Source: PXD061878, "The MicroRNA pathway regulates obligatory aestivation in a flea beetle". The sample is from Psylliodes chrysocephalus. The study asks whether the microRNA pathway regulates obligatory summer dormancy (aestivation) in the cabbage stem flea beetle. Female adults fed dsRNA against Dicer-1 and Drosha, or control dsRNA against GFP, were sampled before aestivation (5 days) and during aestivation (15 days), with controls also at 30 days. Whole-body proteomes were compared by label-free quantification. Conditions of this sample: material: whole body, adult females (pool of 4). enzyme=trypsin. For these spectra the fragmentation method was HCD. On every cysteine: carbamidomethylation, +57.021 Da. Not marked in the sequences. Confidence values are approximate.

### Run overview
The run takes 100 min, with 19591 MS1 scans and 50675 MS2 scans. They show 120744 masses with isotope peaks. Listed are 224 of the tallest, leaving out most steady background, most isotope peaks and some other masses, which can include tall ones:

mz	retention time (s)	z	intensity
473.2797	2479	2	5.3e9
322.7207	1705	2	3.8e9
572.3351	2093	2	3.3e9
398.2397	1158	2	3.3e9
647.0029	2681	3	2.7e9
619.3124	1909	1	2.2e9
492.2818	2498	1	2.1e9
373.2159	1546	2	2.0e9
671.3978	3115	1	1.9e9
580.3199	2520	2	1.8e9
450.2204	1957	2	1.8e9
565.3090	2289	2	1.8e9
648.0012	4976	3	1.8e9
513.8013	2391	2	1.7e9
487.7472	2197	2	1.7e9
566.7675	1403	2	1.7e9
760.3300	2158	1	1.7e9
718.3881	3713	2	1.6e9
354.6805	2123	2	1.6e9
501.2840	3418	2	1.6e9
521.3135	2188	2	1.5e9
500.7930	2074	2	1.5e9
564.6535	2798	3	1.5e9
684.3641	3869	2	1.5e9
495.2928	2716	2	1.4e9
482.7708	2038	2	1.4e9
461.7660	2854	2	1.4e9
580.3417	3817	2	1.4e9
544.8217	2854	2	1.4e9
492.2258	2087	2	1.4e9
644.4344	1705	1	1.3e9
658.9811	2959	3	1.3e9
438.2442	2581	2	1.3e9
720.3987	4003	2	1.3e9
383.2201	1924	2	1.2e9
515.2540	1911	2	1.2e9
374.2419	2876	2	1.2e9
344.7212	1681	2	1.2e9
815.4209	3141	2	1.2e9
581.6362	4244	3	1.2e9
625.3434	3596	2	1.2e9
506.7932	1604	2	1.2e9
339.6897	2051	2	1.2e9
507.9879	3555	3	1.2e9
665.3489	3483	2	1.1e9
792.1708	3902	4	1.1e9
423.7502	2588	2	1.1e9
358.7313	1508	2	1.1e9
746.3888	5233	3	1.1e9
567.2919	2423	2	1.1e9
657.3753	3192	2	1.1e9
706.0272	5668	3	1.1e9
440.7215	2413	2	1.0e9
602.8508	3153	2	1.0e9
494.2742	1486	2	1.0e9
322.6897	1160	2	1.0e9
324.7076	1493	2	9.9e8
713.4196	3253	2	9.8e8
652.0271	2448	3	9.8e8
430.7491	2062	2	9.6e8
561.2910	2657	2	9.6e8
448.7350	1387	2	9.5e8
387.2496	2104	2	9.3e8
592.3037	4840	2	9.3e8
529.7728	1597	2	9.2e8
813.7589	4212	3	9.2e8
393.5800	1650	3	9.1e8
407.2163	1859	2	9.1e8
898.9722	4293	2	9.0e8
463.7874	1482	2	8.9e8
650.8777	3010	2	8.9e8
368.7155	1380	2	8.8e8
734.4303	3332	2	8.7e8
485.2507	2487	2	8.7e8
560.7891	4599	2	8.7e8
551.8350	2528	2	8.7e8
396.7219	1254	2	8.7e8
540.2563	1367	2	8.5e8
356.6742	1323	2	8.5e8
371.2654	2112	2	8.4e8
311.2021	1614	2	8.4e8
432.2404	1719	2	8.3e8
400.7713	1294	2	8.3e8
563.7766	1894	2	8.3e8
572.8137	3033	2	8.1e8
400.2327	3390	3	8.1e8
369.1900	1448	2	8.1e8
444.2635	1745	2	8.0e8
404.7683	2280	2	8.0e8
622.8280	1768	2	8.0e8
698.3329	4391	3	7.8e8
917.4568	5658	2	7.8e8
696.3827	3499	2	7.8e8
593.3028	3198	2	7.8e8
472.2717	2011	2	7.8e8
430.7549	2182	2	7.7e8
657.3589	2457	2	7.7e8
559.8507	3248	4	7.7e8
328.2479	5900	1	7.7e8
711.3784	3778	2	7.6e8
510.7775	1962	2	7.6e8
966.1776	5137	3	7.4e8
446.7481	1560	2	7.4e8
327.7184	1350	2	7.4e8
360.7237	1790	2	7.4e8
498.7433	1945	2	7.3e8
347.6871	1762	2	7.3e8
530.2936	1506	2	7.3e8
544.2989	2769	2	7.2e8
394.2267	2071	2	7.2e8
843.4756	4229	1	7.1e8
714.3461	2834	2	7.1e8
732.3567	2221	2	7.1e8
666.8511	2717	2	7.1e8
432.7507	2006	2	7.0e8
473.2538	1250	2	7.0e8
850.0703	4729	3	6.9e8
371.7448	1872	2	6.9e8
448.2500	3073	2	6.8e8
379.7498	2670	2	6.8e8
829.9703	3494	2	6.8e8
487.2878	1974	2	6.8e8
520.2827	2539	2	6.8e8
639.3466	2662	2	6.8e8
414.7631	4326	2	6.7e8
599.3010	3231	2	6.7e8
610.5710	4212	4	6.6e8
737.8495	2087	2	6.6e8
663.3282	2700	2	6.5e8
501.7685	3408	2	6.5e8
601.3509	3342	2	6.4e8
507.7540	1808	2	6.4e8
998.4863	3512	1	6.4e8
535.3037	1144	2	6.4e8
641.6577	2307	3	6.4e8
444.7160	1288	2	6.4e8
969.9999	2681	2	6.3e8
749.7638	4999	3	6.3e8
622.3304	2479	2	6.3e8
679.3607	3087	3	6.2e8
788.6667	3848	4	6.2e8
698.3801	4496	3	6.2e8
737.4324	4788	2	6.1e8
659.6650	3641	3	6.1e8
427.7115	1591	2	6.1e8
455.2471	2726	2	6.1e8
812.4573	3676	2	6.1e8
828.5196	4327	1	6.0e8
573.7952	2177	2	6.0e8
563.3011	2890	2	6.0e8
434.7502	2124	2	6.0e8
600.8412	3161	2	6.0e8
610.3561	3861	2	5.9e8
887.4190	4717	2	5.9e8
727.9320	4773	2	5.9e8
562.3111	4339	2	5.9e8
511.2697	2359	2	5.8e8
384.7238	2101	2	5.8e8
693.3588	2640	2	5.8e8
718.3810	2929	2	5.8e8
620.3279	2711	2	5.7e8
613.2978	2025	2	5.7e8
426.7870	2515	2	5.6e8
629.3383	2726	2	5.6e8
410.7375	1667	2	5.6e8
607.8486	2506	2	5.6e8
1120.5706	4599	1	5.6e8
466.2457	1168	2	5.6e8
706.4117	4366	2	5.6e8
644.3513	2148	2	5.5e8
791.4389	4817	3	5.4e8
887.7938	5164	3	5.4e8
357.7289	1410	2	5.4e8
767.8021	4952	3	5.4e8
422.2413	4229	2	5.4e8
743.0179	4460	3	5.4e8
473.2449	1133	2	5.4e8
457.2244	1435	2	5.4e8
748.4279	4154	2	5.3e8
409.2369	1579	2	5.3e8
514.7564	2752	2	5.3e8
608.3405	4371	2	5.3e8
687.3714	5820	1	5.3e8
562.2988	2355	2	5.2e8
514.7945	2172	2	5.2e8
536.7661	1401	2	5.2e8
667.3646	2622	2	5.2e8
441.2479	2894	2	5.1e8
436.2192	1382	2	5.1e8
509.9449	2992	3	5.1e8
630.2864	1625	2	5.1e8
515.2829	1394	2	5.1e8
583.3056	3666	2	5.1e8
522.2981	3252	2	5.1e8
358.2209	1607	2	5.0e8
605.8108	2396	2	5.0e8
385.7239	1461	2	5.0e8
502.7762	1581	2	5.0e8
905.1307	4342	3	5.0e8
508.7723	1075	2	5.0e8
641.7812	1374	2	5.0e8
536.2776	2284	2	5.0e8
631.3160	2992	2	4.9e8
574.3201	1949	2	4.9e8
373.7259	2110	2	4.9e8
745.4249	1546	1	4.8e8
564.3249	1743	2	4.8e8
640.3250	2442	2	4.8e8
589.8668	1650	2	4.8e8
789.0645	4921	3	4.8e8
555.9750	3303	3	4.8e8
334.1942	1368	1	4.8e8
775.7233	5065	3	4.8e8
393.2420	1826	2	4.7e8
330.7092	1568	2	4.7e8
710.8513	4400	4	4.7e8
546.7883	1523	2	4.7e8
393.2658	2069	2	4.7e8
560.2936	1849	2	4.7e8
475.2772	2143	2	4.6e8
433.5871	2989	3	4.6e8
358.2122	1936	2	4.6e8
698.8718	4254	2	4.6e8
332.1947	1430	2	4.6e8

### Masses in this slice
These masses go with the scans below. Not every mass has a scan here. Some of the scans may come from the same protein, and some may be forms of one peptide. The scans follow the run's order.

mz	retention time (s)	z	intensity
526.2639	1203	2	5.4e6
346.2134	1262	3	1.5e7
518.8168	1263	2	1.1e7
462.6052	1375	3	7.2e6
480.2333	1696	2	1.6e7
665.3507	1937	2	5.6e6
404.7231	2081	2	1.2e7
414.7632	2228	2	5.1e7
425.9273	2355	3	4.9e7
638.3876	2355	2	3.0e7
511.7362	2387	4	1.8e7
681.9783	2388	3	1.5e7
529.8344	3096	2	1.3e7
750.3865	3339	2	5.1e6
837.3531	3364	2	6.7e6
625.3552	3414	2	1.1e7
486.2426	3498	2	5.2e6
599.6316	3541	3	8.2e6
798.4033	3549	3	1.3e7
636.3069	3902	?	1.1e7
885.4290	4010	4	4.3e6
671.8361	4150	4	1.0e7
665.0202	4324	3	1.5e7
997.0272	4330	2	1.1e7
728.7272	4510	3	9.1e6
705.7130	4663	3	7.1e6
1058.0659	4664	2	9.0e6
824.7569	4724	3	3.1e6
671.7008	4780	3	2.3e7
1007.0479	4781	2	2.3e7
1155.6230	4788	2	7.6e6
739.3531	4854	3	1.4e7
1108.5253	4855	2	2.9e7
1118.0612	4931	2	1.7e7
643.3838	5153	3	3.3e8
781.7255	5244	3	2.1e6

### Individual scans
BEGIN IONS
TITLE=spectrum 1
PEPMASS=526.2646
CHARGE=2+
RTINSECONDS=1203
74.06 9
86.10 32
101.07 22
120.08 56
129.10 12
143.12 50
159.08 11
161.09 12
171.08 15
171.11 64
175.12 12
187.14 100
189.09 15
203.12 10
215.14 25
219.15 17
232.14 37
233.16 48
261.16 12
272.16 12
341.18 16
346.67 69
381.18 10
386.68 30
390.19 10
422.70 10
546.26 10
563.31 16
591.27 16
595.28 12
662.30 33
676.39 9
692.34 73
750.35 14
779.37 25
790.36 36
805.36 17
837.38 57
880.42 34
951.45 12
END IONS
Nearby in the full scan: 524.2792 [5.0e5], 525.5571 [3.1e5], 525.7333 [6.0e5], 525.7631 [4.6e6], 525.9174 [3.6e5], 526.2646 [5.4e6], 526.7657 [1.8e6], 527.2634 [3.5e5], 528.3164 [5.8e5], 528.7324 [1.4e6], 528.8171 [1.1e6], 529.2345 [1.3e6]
Proposed peptide: VATSPTFDGR picked at isotope +1
Posterior probability: 90%
Runners-up: TLSGFEQNR, 5%
Another sequence also explains some of the peaks.
Matched peaks, assuming the first:
74.06 imm T
120.08 imm F
143.12 a2
161.09 int TS-CO
171.08 int TS-H2O
171.11 b2
175.12 y1
189.09 int TS
232.14 y2
272.16 b3
341.18 b4-H2O
346.67 y6²⁺
381.18 y7-H2O²⁺
390.19 y7²⁺
595.28 y5
692.34 y6
779.37 y7
880.42 y8
951.45 y9

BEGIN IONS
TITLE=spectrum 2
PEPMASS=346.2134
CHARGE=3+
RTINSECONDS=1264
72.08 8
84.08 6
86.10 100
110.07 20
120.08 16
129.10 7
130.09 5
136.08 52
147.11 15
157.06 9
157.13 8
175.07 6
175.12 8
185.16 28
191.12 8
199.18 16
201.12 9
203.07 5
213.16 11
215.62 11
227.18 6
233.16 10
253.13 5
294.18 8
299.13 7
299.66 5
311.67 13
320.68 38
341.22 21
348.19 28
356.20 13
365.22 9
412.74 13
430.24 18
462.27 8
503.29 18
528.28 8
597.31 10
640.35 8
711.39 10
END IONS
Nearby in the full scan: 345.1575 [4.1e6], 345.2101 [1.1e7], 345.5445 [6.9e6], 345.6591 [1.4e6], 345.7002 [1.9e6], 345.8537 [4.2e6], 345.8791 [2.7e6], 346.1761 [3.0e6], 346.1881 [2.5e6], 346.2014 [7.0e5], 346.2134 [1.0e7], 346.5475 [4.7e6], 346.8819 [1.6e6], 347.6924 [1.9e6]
Proposed peptide: IVLAHTNLR
Posterior probability: 99%
Matched peaks:
72.08 imm V
86.10 imm L/I
110.07 imm H
175.12 y1
185.16 a2
213.16 b2
311.67 y5-H2O²⁺
320.68 y5²⁺
356.20 y6²⁺
412.74 y7²⁺
462.27 y8²⁺
503.29 y4
640.35 y5
711.39 y6

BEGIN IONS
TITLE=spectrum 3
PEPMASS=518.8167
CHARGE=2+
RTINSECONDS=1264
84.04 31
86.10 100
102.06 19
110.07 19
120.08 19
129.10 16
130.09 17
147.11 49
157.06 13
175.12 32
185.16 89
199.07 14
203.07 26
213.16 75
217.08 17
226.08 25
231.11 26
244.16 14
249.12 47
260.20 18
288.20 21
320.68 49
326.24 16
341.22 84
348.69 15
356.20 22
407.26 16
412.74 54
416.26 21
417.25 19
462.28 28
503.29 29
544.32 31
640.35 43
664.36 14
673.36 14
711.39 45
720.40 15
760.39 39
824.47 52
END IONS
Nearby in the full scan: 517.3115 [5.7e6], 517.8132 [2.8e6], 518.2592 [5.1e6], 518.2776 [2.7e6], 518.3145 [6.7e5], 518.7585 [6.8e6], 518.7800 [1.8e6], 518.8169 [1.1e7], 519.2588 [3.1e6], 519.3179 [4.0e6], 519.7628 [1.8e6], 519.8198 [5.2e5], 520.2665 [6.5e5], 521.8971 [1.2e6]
Same neutral mass as scan 2, at another charge and at about the same time. Recurring here: scan 2's y1, y4, y5, y5²⁺, y6, y6²⁺, y7²⁺ and y8²⁺.
Proposed peptide: IVLAHTNLR
Posterior probability: 99%
Matched peaks:
86.10 imm L/I
110.07 imm H
175.12 y1
185.16 a2
213.16 b2
288.20 y2
320.68 y5²⁺
326.24 b3
356.20 y6²⁺
412.74 y7²⁺
462.28 y8²⁺
503.29 y4
640.35 y5
711.39 y6
824.47 y7

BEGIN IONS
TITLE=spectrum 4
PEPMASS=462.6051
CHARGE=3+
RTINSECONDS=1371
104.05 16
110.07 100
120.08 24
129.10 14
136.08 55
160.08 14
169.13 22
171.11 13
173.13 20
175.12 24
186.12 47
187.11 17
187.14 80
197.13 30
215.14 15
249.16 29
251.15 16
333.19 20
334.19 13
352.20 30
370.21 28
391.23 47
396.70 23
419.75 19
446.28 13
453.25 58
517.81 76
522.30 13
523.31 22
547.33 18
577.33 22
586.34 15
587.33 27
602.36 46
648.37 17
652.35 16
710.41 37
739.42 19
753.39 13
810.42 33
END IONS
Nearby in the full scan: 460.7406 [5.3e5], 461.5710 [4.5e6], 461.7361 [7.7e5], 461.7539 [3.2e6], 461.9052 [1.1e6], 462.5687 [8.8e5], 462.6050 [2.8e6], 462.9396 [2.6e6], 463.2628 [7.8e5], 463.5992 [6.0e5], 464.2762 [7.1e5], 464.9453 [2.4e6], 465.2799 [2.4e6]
Proposed peptide: TLHPVVHGGILSR
Posterior probability: 99%
Matched peaks:
110.07 imm H
171.11 int GI
175.12 y1
187.14 a2
197.13 b2-H2O
215.14 b2
251.15 int LH
334.19 b3-H2O
352.20 b3
370.21 y7²⁺
391.23 y11³⁺
419.75 y8²⁺
517.81 y10²⁺
577.33 y11-H2O²⁺
586.34 y11²⁺
602.36 y6
739.42 y7

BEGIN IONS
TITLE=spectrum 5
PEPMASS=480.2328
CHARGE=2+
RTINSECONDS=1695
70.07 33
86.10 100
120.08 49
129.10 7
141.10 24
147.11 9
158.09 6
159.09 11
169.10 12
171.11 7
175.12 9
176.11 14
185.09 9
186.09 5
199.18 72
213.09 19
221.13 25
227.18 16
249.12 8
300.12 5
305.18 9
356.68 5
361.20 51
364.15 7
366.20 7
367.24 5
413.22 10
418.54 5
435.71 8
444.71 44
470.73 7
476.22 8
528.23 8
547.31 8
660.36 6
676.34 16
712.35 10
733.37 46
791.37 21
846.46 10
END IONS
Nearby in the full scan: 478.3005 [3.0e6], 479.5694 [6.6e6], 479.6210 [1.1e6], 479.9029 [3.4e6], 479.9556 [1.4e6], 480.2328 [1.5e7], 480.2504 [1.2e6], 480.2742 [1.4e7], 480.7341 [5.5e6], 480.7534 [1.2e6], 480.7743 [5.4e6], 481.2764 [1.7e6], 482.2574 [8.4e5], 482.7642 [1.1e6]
Proposed peptide: APDSIDWR
Posterior probability: 99%
Matched peaks:
70.07 imm P
86.10 imm L/I
141.10 a2
158.09 y1-NH3
159.09 imm W
169.10 b2
175.12 y1
185.09 int PD-CO
213.09 int PD
300.12 int PDS
361.20 y2
435.71 y7-H2O²⁺
444.71 y7²⁺
476.22 y3
528.23 int PDSID
676.34 y5
791.37 y6

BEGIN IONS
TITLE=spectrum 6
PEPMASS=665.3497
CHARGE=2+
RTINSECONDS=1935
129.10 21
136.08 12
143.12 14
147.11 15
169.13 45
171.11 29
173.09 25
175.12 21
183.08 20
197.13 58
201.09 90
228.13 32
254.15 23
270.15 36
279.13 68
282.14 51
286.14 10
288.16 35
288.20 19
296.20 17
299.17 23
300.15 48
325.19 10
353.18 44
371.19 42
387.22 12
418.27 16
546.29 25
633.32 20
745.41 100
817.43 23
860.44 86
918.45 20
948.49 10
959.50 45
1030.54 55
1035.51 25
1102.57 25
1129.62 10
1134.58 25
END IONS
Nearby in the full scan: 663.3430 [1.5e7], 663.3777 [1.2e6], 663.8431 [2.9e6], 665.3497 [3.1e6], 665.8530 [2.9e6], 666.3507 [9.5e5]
Proposed peptide: EAVAVDPTESALK
Posterior probability: 99%
Matched peaks:
129.10 y1-H2O
143.12 int AV-CO
147.11 y1
171.11 int AV
173.09 a2
183.08 b2-H2O
201.09 b2
282.14 b3-H2O
286.14 int AVD
300.15 b3
353.18 b4-H2O
371.19 b4
418.27 y4
745.41 y7
860.44 y8
959.50 y9
1030.54 y10
Likely co-fragmented peptide: VQALTAEAEEIR, 2+, precursor 665.36. Ions: y1 175.12, b2 228.13, y2 288.20, b3 299.17, y4 546.29, y8 918.45, y10 1102.57

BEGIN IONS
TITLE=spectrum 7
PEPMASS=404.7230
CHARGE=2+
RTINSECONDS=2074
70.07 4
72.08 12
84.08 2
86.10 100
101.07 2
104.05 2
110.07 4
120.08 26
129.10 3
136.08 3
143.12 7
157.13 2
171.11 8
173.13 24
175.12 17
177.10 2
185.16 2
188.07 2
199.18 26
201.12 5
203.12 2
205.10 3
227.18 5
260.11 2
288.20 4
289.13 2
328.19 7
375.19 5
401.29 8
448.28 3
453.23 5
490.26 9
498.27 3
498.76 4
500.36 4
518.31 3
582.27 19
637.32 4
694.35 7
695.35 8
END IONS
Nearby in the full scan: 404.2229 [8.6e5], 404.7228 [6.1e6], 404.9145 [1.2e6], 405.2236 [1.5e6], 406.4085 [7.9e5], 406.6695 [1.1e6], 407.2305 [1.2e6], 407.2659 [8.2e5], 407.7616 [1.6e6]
Proposed peptide: LGFSLDR picked at isotope +1
Posterior probability: 65%
Runners-up: IGFDISR picked at isotope +1, 30%
Another sequence also explains some of the peaks.
Matched peaks, assuming the first:
86.10 imm L/I
120.08 imm F
143.12 a2
171.11 b2
173.13 int SL-CO
175.12 y1
177.10 int GF-CO
201.12 int SL
205.10 int GF
490.26 y4
637.32 y5
694.35 y6
695.35 y6+i

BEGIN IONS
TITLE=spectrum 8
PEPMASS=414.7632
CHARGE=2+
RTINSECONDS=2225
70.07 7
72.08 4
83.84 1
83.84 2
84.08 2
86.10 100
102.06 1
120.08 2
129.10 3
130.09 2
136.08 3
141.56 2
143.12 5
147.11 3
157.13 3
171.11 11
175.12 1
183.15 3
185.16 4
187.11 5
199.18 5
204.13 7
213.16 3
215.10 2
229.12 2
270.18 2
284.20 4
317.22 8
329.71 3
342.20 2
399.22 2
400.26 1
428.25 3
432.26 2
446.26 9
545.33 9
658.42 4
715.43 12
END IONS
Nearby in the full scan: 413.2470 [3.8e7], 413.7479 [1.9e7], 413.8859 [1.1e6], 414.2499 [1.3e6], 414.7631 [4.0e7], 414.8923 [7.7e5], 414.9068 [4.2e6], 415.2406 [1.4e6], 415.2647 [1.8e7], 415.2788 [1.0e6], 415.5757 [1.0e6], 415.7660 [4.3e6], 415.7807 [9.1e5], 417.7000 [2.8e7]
Proposed peptide: LGLVELGK
Posterior probability: 99%
Matched peaks:
72.08 imm V
84.08 imm K-NH3
86.10 imm L/I
102.06 imm E
129.10 y1-H2O
130.09 y1-NH3
143.12 a2
147.11 y1
171.11 b2
185.16 int LV-CO
187.11 y2-NH3
204.13 y2
213.16 int LV
229.12 int VE
270.18 int GLV
284.20 b3
317.22 y3
329.71 y6²⁺
342.20 int LVE
399.22 int GLVE
428.25 y4-H2O
446.26 y4
545.33 y5
658.42 y6
715.43 y7

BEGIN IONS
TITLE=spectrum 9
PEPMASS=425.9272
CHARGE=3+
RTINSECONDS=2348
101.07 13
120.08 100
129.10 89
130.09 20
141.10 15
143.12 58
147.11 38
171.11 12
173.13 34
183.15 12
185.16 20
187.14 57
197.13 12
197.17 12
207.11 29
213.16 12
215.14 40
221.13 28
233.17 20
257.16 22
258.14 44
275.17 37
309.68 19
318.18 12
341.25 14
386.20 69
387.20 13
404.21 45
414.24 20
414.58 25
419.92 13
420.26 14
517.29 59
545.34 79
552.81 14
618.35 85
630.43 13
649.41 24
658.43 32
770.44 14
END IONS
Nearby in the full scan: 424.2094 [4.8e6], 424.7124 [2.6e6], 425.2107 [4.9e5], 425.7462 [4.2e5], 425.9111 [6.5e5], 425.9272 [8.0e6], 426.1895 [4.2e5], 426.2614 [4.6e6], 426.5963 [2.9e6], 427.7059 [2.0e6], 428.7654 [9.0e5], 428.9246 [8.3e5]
Proposed peptide: KVLFGLTLEQK
Posterior probability: 99%
Matched peaks:
101.07 imm Q
120.08 imm F
129.10 y1-H2O
130.09 y1-NH3
143.12 int GL-CO
147.11 y1
171.11 int GL
185.16 int VL-CO
187.14 int LT-CO
197.13 int LT-H2O
213.16 int VL
215.14 int LT
257.16 y2-H2O
258.14 y2-NH3
275.17 y2
309.68 y5²⁺
318.18 int LFG
341.25 b3
386.20 y3-H2O
404.21 y3
419.92 p-H2O³⁺
420.26 p-NH3³⁺
545.34 b5
618.35 y5
630.43 a6
658.43 b6
770.44 y7-H2O

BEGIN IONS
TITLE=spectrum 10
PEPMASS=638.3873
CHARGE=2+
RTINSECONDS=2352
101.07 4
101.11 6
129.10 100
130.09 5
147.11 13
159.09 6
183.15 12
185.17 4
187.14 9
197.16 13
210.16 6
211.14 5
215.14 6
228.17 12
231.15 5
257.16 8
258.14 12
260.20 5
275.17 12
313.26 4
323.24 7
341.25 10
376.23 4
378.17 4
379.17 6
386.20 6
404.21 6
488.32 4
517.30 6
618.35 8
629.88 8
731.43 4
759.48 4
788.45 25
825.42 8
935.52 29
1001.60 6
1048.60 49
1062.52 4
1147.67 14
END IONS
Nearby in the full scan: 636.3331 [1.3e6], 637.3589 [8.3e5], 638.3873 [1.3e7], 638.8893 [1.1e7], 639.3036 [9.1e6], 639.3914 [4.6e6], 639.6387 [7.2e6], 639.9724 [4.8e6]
Same neutral mass as scan 9, at another charge and at about the same time. The peaks in common include that scan's b3, y1, y2, y3 and y5.
Proposed peptide: KVLFGLTLEQK
Posterior probability: 99%
Matched peaks:
101.07 imm Q
101.11 a1
129.10 y1-H2O
130.09 y1-NH3
147.11 y1
187.14 int LT-CO
210.16 b2-H2O
211.14 b2-NH3
215.14 int LT
228.17 b2
257.16 y2-H2O
258.14 y2-NH3
275.17 y2
313.26 a3
323.24 b3-H2O
341.25 b3
386.20 y3-H2O
404.21 y3
488.32 b4
517.30 y4
618.35 y5
629.88 p-NH3²⁺
731.43 y6
759.48 b7
788.45 y7
935.52 y8
1001.60 b9
1048.60 y9
1147.67 y10

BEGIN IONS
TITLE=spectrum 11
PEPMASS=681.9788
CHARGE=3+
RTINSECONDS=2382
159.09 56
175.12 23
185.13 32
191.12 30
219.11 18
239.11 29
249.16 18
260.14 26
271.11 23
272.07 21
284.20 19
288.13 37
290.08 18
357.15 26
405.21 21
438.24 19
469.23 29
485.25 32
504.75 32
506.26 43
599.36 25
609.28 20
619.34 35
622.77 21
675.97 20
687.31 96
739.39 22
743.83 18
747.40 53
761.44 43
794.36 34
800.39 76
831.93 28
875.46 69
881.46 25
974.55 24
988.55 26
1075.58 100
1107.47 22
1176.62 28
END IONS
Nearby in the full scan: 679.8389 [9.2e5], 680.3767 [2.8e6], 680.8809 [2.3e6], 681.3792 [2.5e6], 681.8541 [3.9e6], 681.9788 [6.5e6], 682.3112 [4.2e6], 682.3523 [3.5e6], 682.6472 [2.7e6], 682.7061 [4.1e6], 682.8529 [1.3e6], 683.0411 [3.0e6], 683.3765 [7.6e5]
Proposed peptide: AFTHTAEYDAHISDYFR
Posterior probability: 99%
Matched peaks:
175.12 y1
191.12 a2
219.11 b2
469.23 y7²⁺
485.25 y3
504.75 y8²⁺
609.28 y15³⁺
622.77 b11²⁺
675.97 p-H2O³⁺
687.31 y5
743.83 y12²⁺
794.36 y13²⁺
800.39 y6
1107.47 b10
Likely co-fragmented peptide: WTSLQQLTTER, 2+, precursor 681.85. Ions: b2 288.13, y3 405.21, y4 506.26, y5 619.34, y6 747.40, y7 875.46, y8 988.55, y9 1075.58, y10 1176.62

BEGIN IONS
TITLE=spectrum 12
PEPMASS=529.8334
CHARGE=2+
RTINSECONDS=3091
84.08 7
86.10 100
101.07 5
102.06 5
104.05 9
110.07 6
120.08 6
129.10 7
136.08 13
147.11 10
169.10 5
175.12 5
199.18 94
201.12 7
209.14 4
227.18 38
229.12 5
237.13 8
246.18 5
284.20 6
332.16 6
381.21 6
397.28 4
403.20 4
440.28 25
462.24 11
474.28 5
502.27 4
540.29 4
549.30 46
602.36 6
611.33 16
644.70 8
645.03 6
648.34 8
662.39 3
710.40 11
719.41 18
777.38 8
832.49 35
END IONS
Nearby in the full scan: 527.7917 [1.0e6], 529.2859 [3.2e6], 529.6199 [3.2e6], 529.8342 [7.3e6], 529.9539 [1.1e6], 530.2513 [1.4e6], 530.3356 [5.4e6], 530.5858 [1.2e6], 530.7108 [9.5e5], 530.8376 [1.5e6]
Proposed peptide: LILGIPAYAK
Posterior probability: 99%
Matched peaks:
84.08 imm K-NH3
86.10 imm L/I
129.10 y1-H2O
136.08 imm Y
147.11 y1
169.10 int PA
199.18 a2
201.12 y2-NH3
227.18 b2
284.20 int ILG
332.16 int PAY
381.21 y3
397.28 b4
549.30 y5
662.39 y6
719.41 y7
832.49 y8
Likely co-fragmented peptide: HVVFGAVVEGMDVVK, 3+, precursor 529.29. Ions: b2 237.13, y2 246.18, b5 540.29, b6 611.33, y6 648.34, b7 710.40, y7 777.38

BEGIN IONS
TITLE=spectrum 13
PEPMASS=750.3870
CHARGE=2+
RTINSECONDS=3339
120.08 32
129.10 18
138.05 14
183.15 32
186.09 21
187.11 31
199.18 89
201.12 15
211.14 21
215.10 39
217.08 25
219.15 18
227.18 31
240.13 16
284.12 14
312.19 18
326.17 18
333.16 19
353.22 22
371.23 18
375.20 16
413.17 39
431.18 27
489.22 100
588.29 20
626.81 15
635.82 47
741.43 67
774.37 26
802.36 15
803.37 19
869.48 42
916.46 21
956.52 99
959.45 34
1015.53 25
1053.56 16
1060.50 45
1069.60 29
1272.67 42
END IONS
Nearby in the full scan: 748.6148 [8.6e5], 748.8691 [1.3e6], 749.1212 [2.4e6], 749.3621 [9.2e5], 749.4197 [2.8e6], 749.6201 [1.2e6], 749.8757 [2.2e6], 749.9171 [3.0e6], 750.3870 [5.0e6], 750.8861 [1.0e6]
Proposed peptide: DVSEISGAPEILGGR
Posterior probability: 90%
Matched peaks:
187.11 a2
215.10 b2
284.12 b3-H2O
413.17 b4-H2O
431.18 b4
741.43 y7
869.48 y9
956.52 y10
1069.60 y11

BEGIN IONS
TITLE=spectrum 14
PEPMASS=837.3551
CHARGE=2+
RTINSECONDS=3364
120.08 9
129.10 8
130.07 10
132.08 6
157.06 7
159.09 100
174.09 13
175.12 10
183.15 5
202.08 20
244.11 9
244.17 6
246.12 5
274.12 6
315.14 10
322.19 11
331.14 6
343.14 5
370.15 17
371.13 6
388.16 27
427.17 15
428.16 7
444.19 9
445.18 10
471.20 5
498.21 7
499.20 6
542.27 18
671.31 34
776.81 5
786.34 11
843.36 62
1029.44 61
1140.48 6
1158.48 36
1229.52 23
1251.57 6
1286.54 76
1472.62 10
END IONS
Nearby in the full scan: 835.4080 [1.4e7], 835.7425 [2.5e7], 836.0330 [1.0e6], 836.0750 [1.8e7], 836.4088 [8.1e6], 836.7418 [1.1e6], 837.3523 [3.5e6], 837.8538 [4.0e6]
Proposed peptide: NSWGAEWGDEGYFR
Posterior probability: 99%
Matched peaks:
120.08 imm F
159.09 imm W
174.09 a2
175.12 y1
202.08 b2
244.11 int WG
246.12 int SW-CO
274.12 int SW
315.14 int WGA
322.19 y2
331.14 int SWG
370.15 b3-H2O
371.13 b3-NH3
388.16 b3
427.17 b4-H2O
428.16 b4-NH3
444.19 int WGAE
445.18 b4
498.21 b5-H2O
499.20 b5-NH3
542.27 y4
671.31 y5
786.34 y6
843.36 y7
1029.44 y8
1140.48 y9-H2O
1158.48 y9
1229.52 y10
1286.54 y11
1472.62 y12

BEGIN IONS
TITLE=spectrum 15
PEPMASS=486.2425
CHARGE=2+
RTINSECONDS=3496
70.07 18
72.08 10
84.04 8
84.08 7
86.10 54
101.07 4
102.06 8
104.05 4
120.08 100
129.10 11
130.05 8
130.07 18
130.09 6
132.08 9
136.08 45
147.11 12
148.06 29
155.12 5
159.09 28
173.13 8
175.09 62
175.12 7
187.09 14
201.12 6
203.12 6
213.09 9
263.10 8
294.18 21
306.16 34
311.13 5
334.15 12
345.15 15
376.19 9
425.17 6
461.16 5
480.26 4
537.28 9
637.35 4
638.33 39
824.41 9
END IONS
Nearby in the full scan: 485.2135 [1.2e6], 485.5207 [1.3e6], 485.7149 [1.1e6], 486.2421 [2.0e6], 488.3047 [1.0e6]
Proposed peptide: FWTGWFK
Posterior probability: 99%
Matched peaks:
84.08 imm K-NH3
120.08 imm F
129.10 y1-H2O
130.09 y1-NH3
147.11 y1
159.09 imm W
294.18 y2
306.16 a2
334.15 b2
345.15 int WTG
480.26 y3
537.28 y4
638.33 y5
824.41 y6

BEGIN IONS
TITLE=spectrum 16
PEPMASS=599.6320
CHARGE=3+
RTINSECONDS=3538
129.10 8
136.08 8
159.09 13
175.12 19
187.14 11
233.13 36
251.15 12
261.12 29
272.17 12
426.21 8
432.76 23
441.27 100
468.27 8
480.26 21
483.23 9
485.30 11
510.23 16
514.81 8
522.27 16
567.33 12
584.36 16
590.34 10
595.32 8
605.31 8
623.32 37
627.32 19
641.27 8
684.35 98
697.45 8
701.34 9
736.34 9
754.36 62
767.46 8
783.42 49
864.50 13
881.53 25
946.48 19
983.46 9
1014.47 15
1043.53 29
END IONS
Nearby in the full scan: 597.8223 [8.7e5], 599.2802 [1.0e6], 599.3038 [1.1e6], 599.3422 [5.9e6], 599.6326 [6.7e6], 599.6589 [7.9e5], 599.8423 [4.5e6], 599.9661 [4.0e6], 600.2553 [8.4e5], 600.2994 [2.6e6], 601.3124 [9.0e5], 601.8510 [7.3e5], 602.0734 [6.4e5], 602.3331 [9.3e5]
Proposed peptide: LHSGDLMPYVGFGTFR
Posterior probability: 99%
Matched peaks:
136.08 imm Y
175.12 y1
233.13 int PY-CO
251.15 b2
261.12 int PY
426.21 b8²⁺
480.26 y4
510.23 b5
522.27 y9²⁺
595.32 a6
605.31 b6-H2O
623.32 b6
627.32 y5
684.35 y6
736.34 b7-H2O
754.36 b7
783.42 y7
946.48 y8
1014.47 b9
1043.53 y9

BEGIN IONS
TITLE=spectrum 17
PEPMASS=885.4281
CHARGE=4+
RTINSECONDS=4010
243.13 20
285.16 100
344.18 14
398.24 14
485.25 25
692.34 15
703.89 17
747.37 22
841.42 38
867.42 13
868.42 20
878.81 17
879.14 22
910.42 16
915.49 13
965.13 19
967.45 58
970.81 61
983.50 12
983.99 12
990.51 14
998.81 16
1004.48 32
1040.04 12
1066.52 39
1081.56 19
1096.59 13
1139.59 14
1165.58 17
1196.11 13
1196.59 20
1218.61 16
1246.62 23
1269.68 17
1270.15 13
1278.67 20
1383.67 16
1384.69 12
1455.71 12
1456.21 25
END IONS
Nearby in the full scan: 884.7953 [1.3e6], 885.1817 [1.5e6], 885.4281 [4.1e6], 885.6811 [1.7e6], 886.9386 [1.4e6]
Proposed peptide: NGILETPDCFNDGYLLNHSVLVVGYGNEDGKK picked at isotope +1
Posterior probability: 55%
Runners-up: NGILETPDCFN(deam)DGYLLNHSVLVVGYGNEDGKK, 20%; NGILETPDCFNDGYLLN(deam)HSVLVVGYGNEDGKK, 10%
Matched peaks, assuming the first:
243.13 int LE
285.16 b3
344.18 int LET
398.24 b4
910.42 y8
967.45 y9
1004.48 y27³⁺
1066.52 y10
1081.56 y20²⁺
1165.58 y11
1278.67 y12

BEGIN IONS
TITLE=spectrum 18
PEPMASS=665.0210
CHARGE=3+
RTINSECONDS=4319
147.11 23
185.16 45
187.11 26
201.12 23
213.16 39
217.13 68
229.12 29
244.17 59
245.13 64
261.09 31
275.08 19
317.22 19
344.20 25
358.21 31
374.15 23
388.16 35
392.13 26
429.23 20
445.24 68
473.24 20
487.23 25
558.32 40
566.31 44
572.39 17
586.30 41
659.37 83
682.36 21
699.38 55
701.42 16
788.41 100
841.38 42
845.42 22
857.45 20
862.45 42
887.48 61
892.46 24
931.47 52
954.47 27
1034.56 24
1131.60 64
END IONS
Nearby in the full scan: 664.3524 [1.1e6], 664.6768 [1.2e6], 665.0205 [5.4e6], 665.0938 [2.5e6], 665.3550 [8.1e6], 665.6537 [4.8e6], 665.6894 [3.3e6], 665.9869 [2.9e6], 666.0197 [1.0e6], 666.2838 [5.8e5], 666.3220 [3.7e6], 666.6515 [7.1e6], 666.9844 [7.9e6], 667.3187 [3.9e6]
Proposed peptide: IVVCNLYPFVETISNPK
Posterior probability: 99%
Matched peaks:
147.11 y1
185.16 a2
201.12 int IS
213.16 b2
217.13 int PF-CO
229.12 int VE
244.17 y2
245.13 int PF
275.08 int CN
344.20 int PFV
358.21 y3
388.16 int CNL
445.24 y4
473.24 int PFVE
487.23 int VCNL
558.32 y5
566.31 y10²⁺
586.30 b5
659.37 y6
682.36 b6-NH3
699.38 b6
788.41 y7
845.42 b7-NH3
862.45 b7
887.48 y8
931.47 y16-H2O²⁺
1034.56 y9
1131.60 y10

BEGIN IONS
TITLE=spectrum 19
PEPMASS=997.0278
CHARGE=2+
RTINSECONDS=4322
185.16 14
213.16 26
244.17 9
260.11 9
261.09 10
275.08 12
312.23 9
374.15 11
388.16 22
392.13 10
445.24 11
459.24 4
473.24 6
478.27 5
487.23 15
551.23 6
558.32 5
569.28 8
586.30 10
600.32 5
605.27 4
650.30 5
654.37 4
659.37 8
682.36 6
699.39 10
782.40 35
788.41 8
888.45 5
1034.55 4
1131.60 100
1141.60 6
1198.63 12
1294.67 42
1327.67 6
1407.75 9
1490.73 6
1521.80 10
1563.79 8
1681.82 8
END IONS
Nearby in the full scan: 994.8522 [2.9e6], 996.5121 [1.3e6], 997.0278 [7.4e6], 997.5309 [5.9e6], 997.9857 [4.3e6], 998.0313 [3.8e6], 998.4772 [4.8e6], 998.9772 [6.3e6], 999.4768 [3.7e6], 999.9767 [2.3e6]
Same neutral mass as scan 18, at another charge and at about the same time. Shared peaks include that scan's b6, y2, y4, y5, y6, y7, y9 and y10.
Proposed peptide: IVVCNLYPFVETISNPK
Posterior probability: 99%
Matched peaks:
185.16 a2
213.16 b2
244.17 y2
260.11 int VC
275.08 int CN
312.23 b3
374.15 int VCN
388.16 int CNL
445.24 y4
473.24 int PFVE
487.23 int VCNL
551.23 int CNLY
558.32 y5
569.28 b5-NH3
586.30 b5
659.37 y6
682.36 b6-NH3
699.39 b6
788.41 y7
1034.55 y9
1131.60 y10
1294.67 y11
1407.75 y12
1521.80 y13
1681.82 y14

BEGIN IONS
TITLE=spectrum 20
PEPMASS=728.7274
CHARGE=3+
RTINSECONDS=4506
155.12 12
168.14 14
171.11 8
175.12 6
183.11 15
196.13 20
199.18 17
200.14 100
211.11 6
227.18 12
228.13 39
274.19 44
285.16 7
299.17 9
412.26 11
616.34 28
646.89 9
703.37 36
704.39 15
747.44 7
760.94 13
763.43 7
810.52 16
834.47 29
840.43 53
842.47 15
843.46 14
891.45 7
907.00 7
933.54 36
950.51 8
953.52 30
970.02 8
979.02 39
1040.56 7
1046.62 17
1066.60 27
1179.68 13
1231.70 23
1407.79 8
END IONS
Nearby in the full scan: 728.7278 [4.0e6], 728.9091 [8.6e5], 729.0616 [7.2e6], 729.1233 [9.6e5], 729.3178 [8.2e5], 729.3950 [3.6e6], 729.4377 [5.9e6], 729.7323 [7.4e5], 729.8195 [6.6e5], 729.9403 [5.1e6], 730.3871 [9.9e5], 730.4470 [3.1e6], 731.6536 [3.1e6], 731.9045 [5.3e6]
Proposed peptide: NLGSEYLDLLLIHSPGLSSR
Posterior probability: 99%
Matched peaks:
171.11 int LG
175.12 y1
200.14 a2
211.11 b2-NH3
228.13 b2
285.16 b3
616.34 y6
646.89 y12²⁺
703.37 y7
760.94 y14²⁺
840.43 y8
842.47 y15²⁺
907.00 y16²⁺
950.51 y17²⁺
953.52 y9
970.02 y18-H2O²⁺
979.02 y18²⁺
1066.60 y10
1179.68 y11
1407.79 y13
Likely co-fragmented peptide: LIGQIVSSITASLR, 2+, precursor 729.44. Ions: b2 227.18, b4 412.26, y7 747.44, y8 834.47, y9 933.54, y10 1046.62, y12 1231.70

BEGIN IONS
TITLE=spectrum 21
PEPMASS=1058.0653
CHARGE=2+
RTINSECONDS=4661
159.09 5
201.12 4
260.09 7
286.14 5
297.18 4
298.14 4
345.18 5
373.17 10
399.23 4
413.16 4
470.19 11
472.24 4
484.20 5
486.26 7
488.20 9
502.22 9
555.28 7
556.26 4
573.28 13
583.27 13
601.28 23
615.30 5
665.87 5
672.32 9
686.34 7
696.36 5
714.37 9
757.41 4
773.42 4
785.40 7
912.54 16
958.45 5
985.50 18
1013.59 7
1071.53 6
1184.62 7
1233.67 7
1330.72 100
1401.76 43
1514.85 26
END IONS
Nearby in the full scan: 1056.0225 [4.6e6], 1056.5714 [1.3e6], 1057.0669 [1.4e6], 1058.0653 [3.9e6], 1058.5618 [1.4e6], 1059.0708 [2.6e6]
Proposed peptide: EVSDGIIAPGYTPEALELLK
Posterior probability: 90%
Matched peaks:
201.12 a2
260.09 int SDG
286.14 int DGI
298.14 b3-H2O
373.17 int SDGI
470.19 b5-H2O
488.20 b5
583.27 b6-H2O
601.28 b6
665.87 y12²⁺
696.36 b7-H2O
714.37 b7
757.41 a8
785.40 b8
912.54 y8
1013.59 y9
1233.67 y11
1330.72 y12
1401.76 y13
1514.85 y14

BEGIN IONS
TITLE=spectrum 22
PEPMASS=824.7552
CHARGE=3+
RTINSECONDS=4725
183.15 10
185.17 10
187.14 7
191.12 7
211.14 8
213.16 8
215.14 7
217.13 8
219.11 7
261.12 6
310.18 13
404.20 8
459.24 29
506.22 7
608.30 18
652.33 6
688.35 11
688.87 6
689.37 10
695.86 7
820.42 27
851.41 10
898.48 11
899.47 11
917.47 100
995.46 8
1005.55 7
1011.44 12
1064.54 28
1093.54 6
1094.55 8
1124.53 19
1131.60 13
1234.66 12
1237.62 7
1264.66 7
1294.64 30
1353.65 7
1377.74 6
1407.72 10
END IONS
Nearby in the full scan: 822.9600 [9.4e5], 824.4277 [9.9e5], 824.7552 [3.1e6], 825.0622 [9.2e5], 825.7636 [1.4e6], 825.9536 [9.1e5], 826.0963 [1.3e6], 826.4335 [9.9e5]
Proposed peptide: KTDETLYCLLGIFPPANIDYK picked at isotope +1
Posterior probability: 99%
Matched peaks:
187.14 int TL-CO
215.14 int TL
310.18 y2
459.24 y8²⁺
506.22 b8²⁺
608.30 int PPANID
652.33 y5
688.35 b6
695.86 b12-NH3²⁺
820.42 y7
851.41 b7
899.47 y8-H2O
917.47 y8
1011.44 b8
1064.54 y9
1124.53 b9
1234.66 y11
1237.62 b10
1294.64 b11
1407.72 b12

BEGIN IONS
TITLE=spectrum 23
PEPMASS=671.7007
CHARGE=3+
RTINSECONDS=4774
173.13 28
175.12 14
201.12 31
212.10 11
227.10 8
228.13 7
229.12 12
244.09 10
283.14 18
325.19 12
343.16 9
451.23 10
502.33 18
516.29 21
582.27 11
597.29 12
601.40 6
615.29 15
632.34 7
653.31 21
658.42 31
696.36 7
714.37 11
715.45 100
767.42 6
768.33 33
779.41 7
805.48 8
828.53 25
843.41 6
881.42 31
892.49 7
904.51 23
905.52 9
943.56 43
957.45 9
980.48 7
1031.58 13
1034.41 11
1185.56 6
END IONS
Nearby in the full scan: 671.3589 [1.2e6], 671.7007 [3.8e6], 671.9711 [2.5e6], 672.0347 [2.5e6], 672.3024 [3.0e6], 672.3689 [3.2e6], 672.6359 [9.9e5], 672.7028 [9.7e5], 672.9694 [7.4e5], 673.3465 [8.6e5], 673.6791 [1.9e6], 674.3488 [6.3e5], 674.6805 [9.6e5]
Proposed peptide: VTLDDAVENIDIGGVTLLR
Posterior probability: 99%
Matched peaks:
173.13 a2
175.12 y1
201.12 b2
228.13 int NI
229.12 int LD
244.09 int EN
343.16 int VEN
502.33 y4
597.29 b6-H2O
601.40 y5
615.29 b6
658.42 y6
696.36 b7-H2O
714.37 b7
715.45 y7
828.53 y8
843.41 b8
943.56 y9
957.45 b9
1185.56 b11
Likely co-fragmented peptide: SLDSEQMNEVLDAMFER, 3+, precursor 671.97. Ions: y3 451.23, y4 582.27, y5 653.31, y6 768.33, y7 881.42, y8 980.48, b9 1034.41

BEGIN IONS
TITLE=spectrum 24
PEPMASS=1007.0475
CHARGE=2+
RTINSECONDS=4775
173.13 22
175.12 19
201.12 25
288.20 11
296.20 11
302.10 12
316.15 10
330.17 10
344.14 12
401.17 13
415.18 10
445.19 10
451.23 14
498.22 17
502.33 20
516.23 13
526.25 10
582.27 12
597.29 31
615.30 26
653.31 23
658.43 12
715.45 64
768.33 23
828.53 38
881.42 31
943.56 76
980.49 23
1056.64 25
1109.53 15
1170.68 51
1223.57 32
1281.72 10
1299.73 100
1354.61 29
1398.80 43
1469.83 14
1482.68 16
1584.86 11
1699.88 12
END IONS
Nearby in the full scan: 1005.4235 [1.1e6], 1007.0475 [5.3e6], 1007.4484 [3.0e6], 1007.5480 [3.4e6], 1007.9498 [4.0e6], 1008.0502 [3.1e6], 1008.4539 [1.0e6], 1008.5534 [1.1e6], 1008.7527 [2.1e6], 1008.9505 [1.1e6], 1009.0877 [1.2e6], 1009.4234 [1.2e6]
The same neutral mass as scan 23, at another charge and at about the same time. The peaks in common include that scan's b2, b6, y1, y4, y6, y7, y8 and y9.
Proposed peptide: VTLDDAVENIDIGGVTLLR
Posterior probability: 99%
Matched peaks:
173.13 a2
175.12 y1
201.12 b2
288.20 y2
296.20 b3-H2O
302.10 int DDA
330.17 int TLD
344.14 int LDD
401.17 int DDAV
415.18 int LDDA
445.19 int TLDD
502.33 y4
526.25 b5-H2O
597.29 b6-H2O
615.30 b6
658.43 y6
715.45 y7
828.53 y8
943.56 y9
1056.64 y10
1170.68 y11
1281.72 y12-H2O
1299.73 y12
1398.80 y13
1469.83 y14
1584.86 y15
1699.88 y16

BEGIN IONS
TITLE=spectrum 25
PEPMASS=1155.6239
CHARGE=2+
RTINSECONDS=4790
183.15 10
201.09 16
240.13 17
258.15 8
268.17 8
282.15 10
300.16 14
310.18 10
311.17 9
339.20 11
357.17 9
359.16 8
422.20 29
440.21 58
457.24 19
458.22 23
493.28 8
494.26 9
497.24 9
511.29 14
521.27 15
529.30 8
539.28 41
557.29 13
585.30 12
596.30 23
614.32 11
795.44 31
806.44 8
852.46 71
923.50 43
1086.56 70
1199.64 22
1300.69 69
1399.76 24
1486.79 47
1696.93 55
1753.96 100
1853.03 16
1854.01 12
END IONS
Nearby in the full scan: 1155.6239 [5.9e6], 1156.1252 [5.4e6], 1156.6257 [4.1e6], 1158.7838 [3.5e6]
Proposed peptide: EAVGTVGPISVTIYAGPLQFYK
Posterior probability: 99%
Matched peaks:
201.09 b2
240.13 int VGT-H2O
258.15 int VGT
268.17 int GPI
282.15 b3-H2O
300.16 b3
310.18 y2
339.20 int PLQ
357.17 b4
440.21 b5-H2O
457.24 y3
458.22 b5
529.30 a6
539.28 b6-H2O
557.29 b6
585.30 y4
596.30 b7-H2O
614.32 b7
795.44 y6
806.44 b9-H2O
852.46 y7
923.50 y8
1086.56 y9
1199.64 y10
1300.69 y11
1399.76 y12
1486.79 y13
1696.93 y15
1753.96 y16
1853.03 y17
1854.01 b19

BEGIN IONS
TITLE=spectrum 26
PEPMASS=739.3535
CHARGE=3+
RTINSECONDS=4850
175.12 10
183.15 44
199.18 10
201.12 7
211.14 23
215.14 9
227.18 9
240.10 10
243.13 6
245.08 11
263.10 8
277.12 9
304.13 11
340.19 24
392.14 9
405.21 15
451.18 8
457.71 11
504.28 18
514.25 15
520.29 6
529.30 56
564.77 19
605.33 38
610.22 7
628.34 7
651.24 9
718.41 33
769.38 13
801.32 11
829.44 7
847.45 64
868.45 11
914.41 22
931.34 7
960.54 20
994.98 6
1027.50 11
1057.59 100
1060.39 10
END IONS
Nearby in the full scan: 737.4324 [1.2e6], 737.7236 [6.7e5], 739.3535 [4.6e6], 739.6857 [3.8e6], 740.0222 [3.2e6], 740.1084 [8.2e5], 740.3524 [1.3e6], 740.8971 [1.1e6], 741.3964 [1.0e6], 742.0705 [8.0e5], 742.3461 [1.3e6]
Proposed peptide: SSFESMFDEVPIELTVTER
Posterior probability: 99%
Matched peaks:
175.12 y1
183.15 int PI-CO
201.12 int TV
211.14 int PI
215.14 int LT
243.13 int IE
245.08 int DE
263.10 int FD
277.12 int FE
304.13 b3-H2O
340.19 int PIE
392.14 int FDE
405.21 y3
451.18 b4
504.28 y4
520.29 y9-H2O²⁺
529.30 y9²⁺
605.33 y5
651.24 b6-H2O
718.41 y6
829.44 y7-H2O
847.45 y7
960.54 y8
1057.59 y9
1060.39 b9

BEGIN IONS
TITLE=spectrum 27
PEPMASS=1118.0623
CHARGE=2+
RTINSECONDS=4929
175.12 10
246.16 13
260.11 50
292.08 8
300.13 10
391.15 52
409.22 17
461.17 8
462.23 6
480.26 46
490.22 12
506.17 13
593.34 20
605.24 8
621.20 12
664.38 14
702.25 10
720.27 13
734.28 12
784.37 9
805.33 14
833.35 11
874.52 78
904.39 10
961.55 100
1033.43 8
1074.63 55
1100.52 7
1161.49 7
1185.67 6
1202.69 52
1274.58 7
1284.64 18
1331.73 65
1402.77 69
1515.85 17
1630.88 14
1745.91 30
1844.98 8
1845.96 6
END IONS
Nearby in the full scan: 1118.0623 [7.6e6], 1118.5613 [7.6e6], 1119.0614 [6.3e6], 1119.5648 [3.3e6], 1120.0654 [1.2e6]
Proposed peptide: no reliable match

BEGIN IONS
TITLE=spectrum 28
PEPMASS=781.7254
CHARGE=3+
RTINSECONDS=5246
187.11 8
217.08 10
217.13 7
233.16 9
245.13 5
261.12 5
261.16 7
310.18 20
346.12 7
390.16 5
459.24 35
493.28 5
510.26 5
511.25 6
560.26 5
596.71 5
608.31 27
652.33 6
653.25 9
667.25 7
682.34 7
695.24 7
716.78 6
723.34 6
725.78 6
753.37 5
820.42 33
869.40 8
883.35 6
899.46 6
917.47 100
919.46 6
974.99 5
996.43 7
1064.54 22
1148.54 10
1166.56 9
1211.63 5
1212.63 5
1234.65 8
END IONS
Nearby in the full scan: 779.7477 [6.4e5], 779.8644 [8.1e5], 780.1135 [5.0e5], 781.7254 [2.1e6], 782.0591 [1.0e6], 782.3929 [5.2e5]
Proposed peptide: TDETLYCLLGIFPPANIDYK
Posterior probability: 99%
Matched peaks:
217.08 b2
217.13 int FP-CO
233.16 int IF-CO
245.13 int FP
261.16 int IF
310.18 y2
346.12 b3
459.24 y8²⁺
493.28 int PPANI
511.25 int PANID
560.26 b5
608.31 int PPANID
652.33 y5
820.42 y7
883.35 b7
899.46 y8-H2O
917.47 y8
996.43 b8
1064.54 y9
1148.54 b10-H2O
1234.65 y11

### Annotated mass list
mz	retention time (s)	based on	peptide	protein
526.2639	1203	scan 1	VATSPTFDGR picked at isotope +1	GB1/RHD3-type G domain-containing protein (A0A9P0CLQ6)
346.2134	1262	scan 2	IVLAHTNLR	Bifunctional purine biosynthesis protein ATIC (A0A9P0CFK2)
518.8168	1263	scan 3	IVLAHTNLR	Bifunctional purine biosynthesis protein ATIC (A0A9P0CFK2)
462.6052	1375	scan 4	TLHPVVHGGILSR	Bifunctional purine biosynthesis protein ATIC (A0A9P0CFK2)
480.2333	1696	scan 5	APDSIDWR	Uncharacterized protein (A0A9P0CU24)
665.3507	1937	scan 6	EAVAVDPTESALK	Uncharacterized protein (A0A9P0CU24)
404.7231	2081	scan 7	LGFSLDR picked at isotope +1 (uncertain)	NADP-dependent oxidoreductase domain-containing protein (A0A9P0GFQ7), if the peptide is right
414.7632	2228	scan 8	LGLVELGK	Bifunctional purine biosynthesis protein ATIC (A0A9P0CFK2)
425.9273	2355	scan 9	KVLFGLTLEQK	Bifunctional purine biosynthesis protein ATIC (A0A9P0CFK2)
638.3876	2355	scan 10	KVLFGLTLEQK	Bifunctional purine biosynthesis protein ATIC (A0A9P0CFK2)
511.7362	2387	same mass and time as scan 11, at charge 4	AFTHTAEYDAHISDYFR	Bifunctional purine biosynthesis protein ATIC (A0A9P0CFK2)
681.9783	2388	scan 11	AFTHTAEYDAHISDYFR	Bifunctional purine biosynthesis protein ATIC (A0A9P0CFK2)
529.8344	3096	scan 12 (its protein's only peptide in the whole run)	LILGIPAYAK	GH18 domain-containing protein (A0A9P0CGN5) (rests on one peptide)
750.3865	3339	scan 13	DVSEISGAPEILGGR	Bifunctional purine biosynthesis protein ATIC (A0A9P0CFK2)
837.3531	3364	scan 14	NSWGAEWGDEGYFR	Uncharacterized protein (A0A9P0CU24)
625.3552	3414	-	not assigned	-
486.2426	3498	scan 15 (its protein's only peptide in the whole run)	FWTGWFK	Protein phosphatase methylesterase 1 (A0A9P0CQE8) (rests on one peptide)
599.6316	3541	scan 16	LHSGDLMPYVGFGTFR	NADP-dependent oxidoreductase domain-containing protein (A0A9P0GFQ7)
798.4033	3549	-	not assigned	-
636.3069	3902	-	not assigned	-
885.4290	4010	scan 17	NGILETPDCFNDGYLLNHSVLVVGYGNEDGKK picked at isotope +1 (modification uncertain)	Uncharacterized protein (A0A9P0CU24)
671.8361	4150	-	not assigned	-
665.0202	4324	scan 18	IVVCNLYPFVETISNPK	Bifunctional purine biosynthesis protein ATIC (A0A9P0CFK2)
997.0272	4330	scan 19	IVVCNLYPFVETISNPK	Bifunctional purine biosynthesis protein ATIC (A0A9P0CFK2)
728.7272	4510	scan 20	NLGSEYLDLLLIHSPGLSSR	NADP-dependent oxidoreductase domain-containing protein (A0A9P0GFQ7)
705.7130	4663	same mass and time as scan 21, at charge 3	EVSDGIIAPGYTPEALELLK	Bifunctional purine biosynthesis protein ATIC (A0A9P0CFK2)
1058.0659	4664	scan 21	EVSDGIIAPGYTPEALELLK	Bifunctional purine biosynthesis protein ATIC (A0A9P0CFK2)
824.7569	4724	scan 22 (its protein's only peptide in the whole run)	KTDETLYCLLGIFPPANIDYK picked at isotope +1	Titin (A0A9P0DB37) (rests on one peptide)
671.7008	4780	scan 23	VTLDDAVENIDIGGVTLLR	Bifunctional purine biosynthesis protein ATIC (A0A9P0CFK2)
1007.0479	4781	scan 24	VTLDDAVENIDIGGVTLLR	Bifunctional purine biosynthesis protein ATIC (A0A9P0CFK2)
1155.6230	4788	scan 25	EAVGTVGPISVTIYAGPLQFYK	Uncharacterized protein (A0A9P0CU24)
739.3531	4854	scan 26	SSFESMFDEVPIELTVTER	Bifunctional purine biosynthesis protein ATIC (A0A9P0CFK2)
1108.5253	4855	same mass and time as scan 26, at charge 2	SSFESMFDEVPIELTVTER	Bifunctional purine biosynthesis protein ATIC (A0A9P0CFK2)
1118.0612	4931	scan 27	not assigned	-
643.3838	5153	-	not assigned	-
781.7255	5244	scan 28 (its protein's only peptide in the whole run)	TDETLYCLLGIFPPANIDYK	Titin (A0A9P0DB37) (rests on one peptide)

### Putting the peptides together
- Scans 2, 3, 4, 8, 9, 10, 11, 13, 18, 19, 21, 23, 24 and 26: 10 peptides of Bifunctional purine biosynthesis protein ATIC (PSYICH_LOCUS1701, A0A9P0CFK2). These scans cover residues 17-24, 52-66, 69-81, 100-135, 180-196, 338-357, 381-391, 508-526 and 582-590 of its 594 residues.
- Scans 5, 6, 14, 17 and 25: 5 peptides of Uncharacterized protein (PSYICH_LOCUS10427, A0A9P0CU24). These scans cover residues 108-115, 215-281 and 287-300 of its 320 residues.
- Scans 16 and 20: 2 peptides of NADP-dependent oxidoreductase domain-containing protein (PSYICH_LOCUS9235, A0A9P0GFQ7). These scans cover residues 35-50 and 128-147 of its 319 residues. Scan 7 may belong here too.
- Scans 22 and 28: 2 peptides of Titin (PSYICH_LOCUS13790, A0A9P0DB37). These scans cover residues 2290-2310 of its 2575 residues.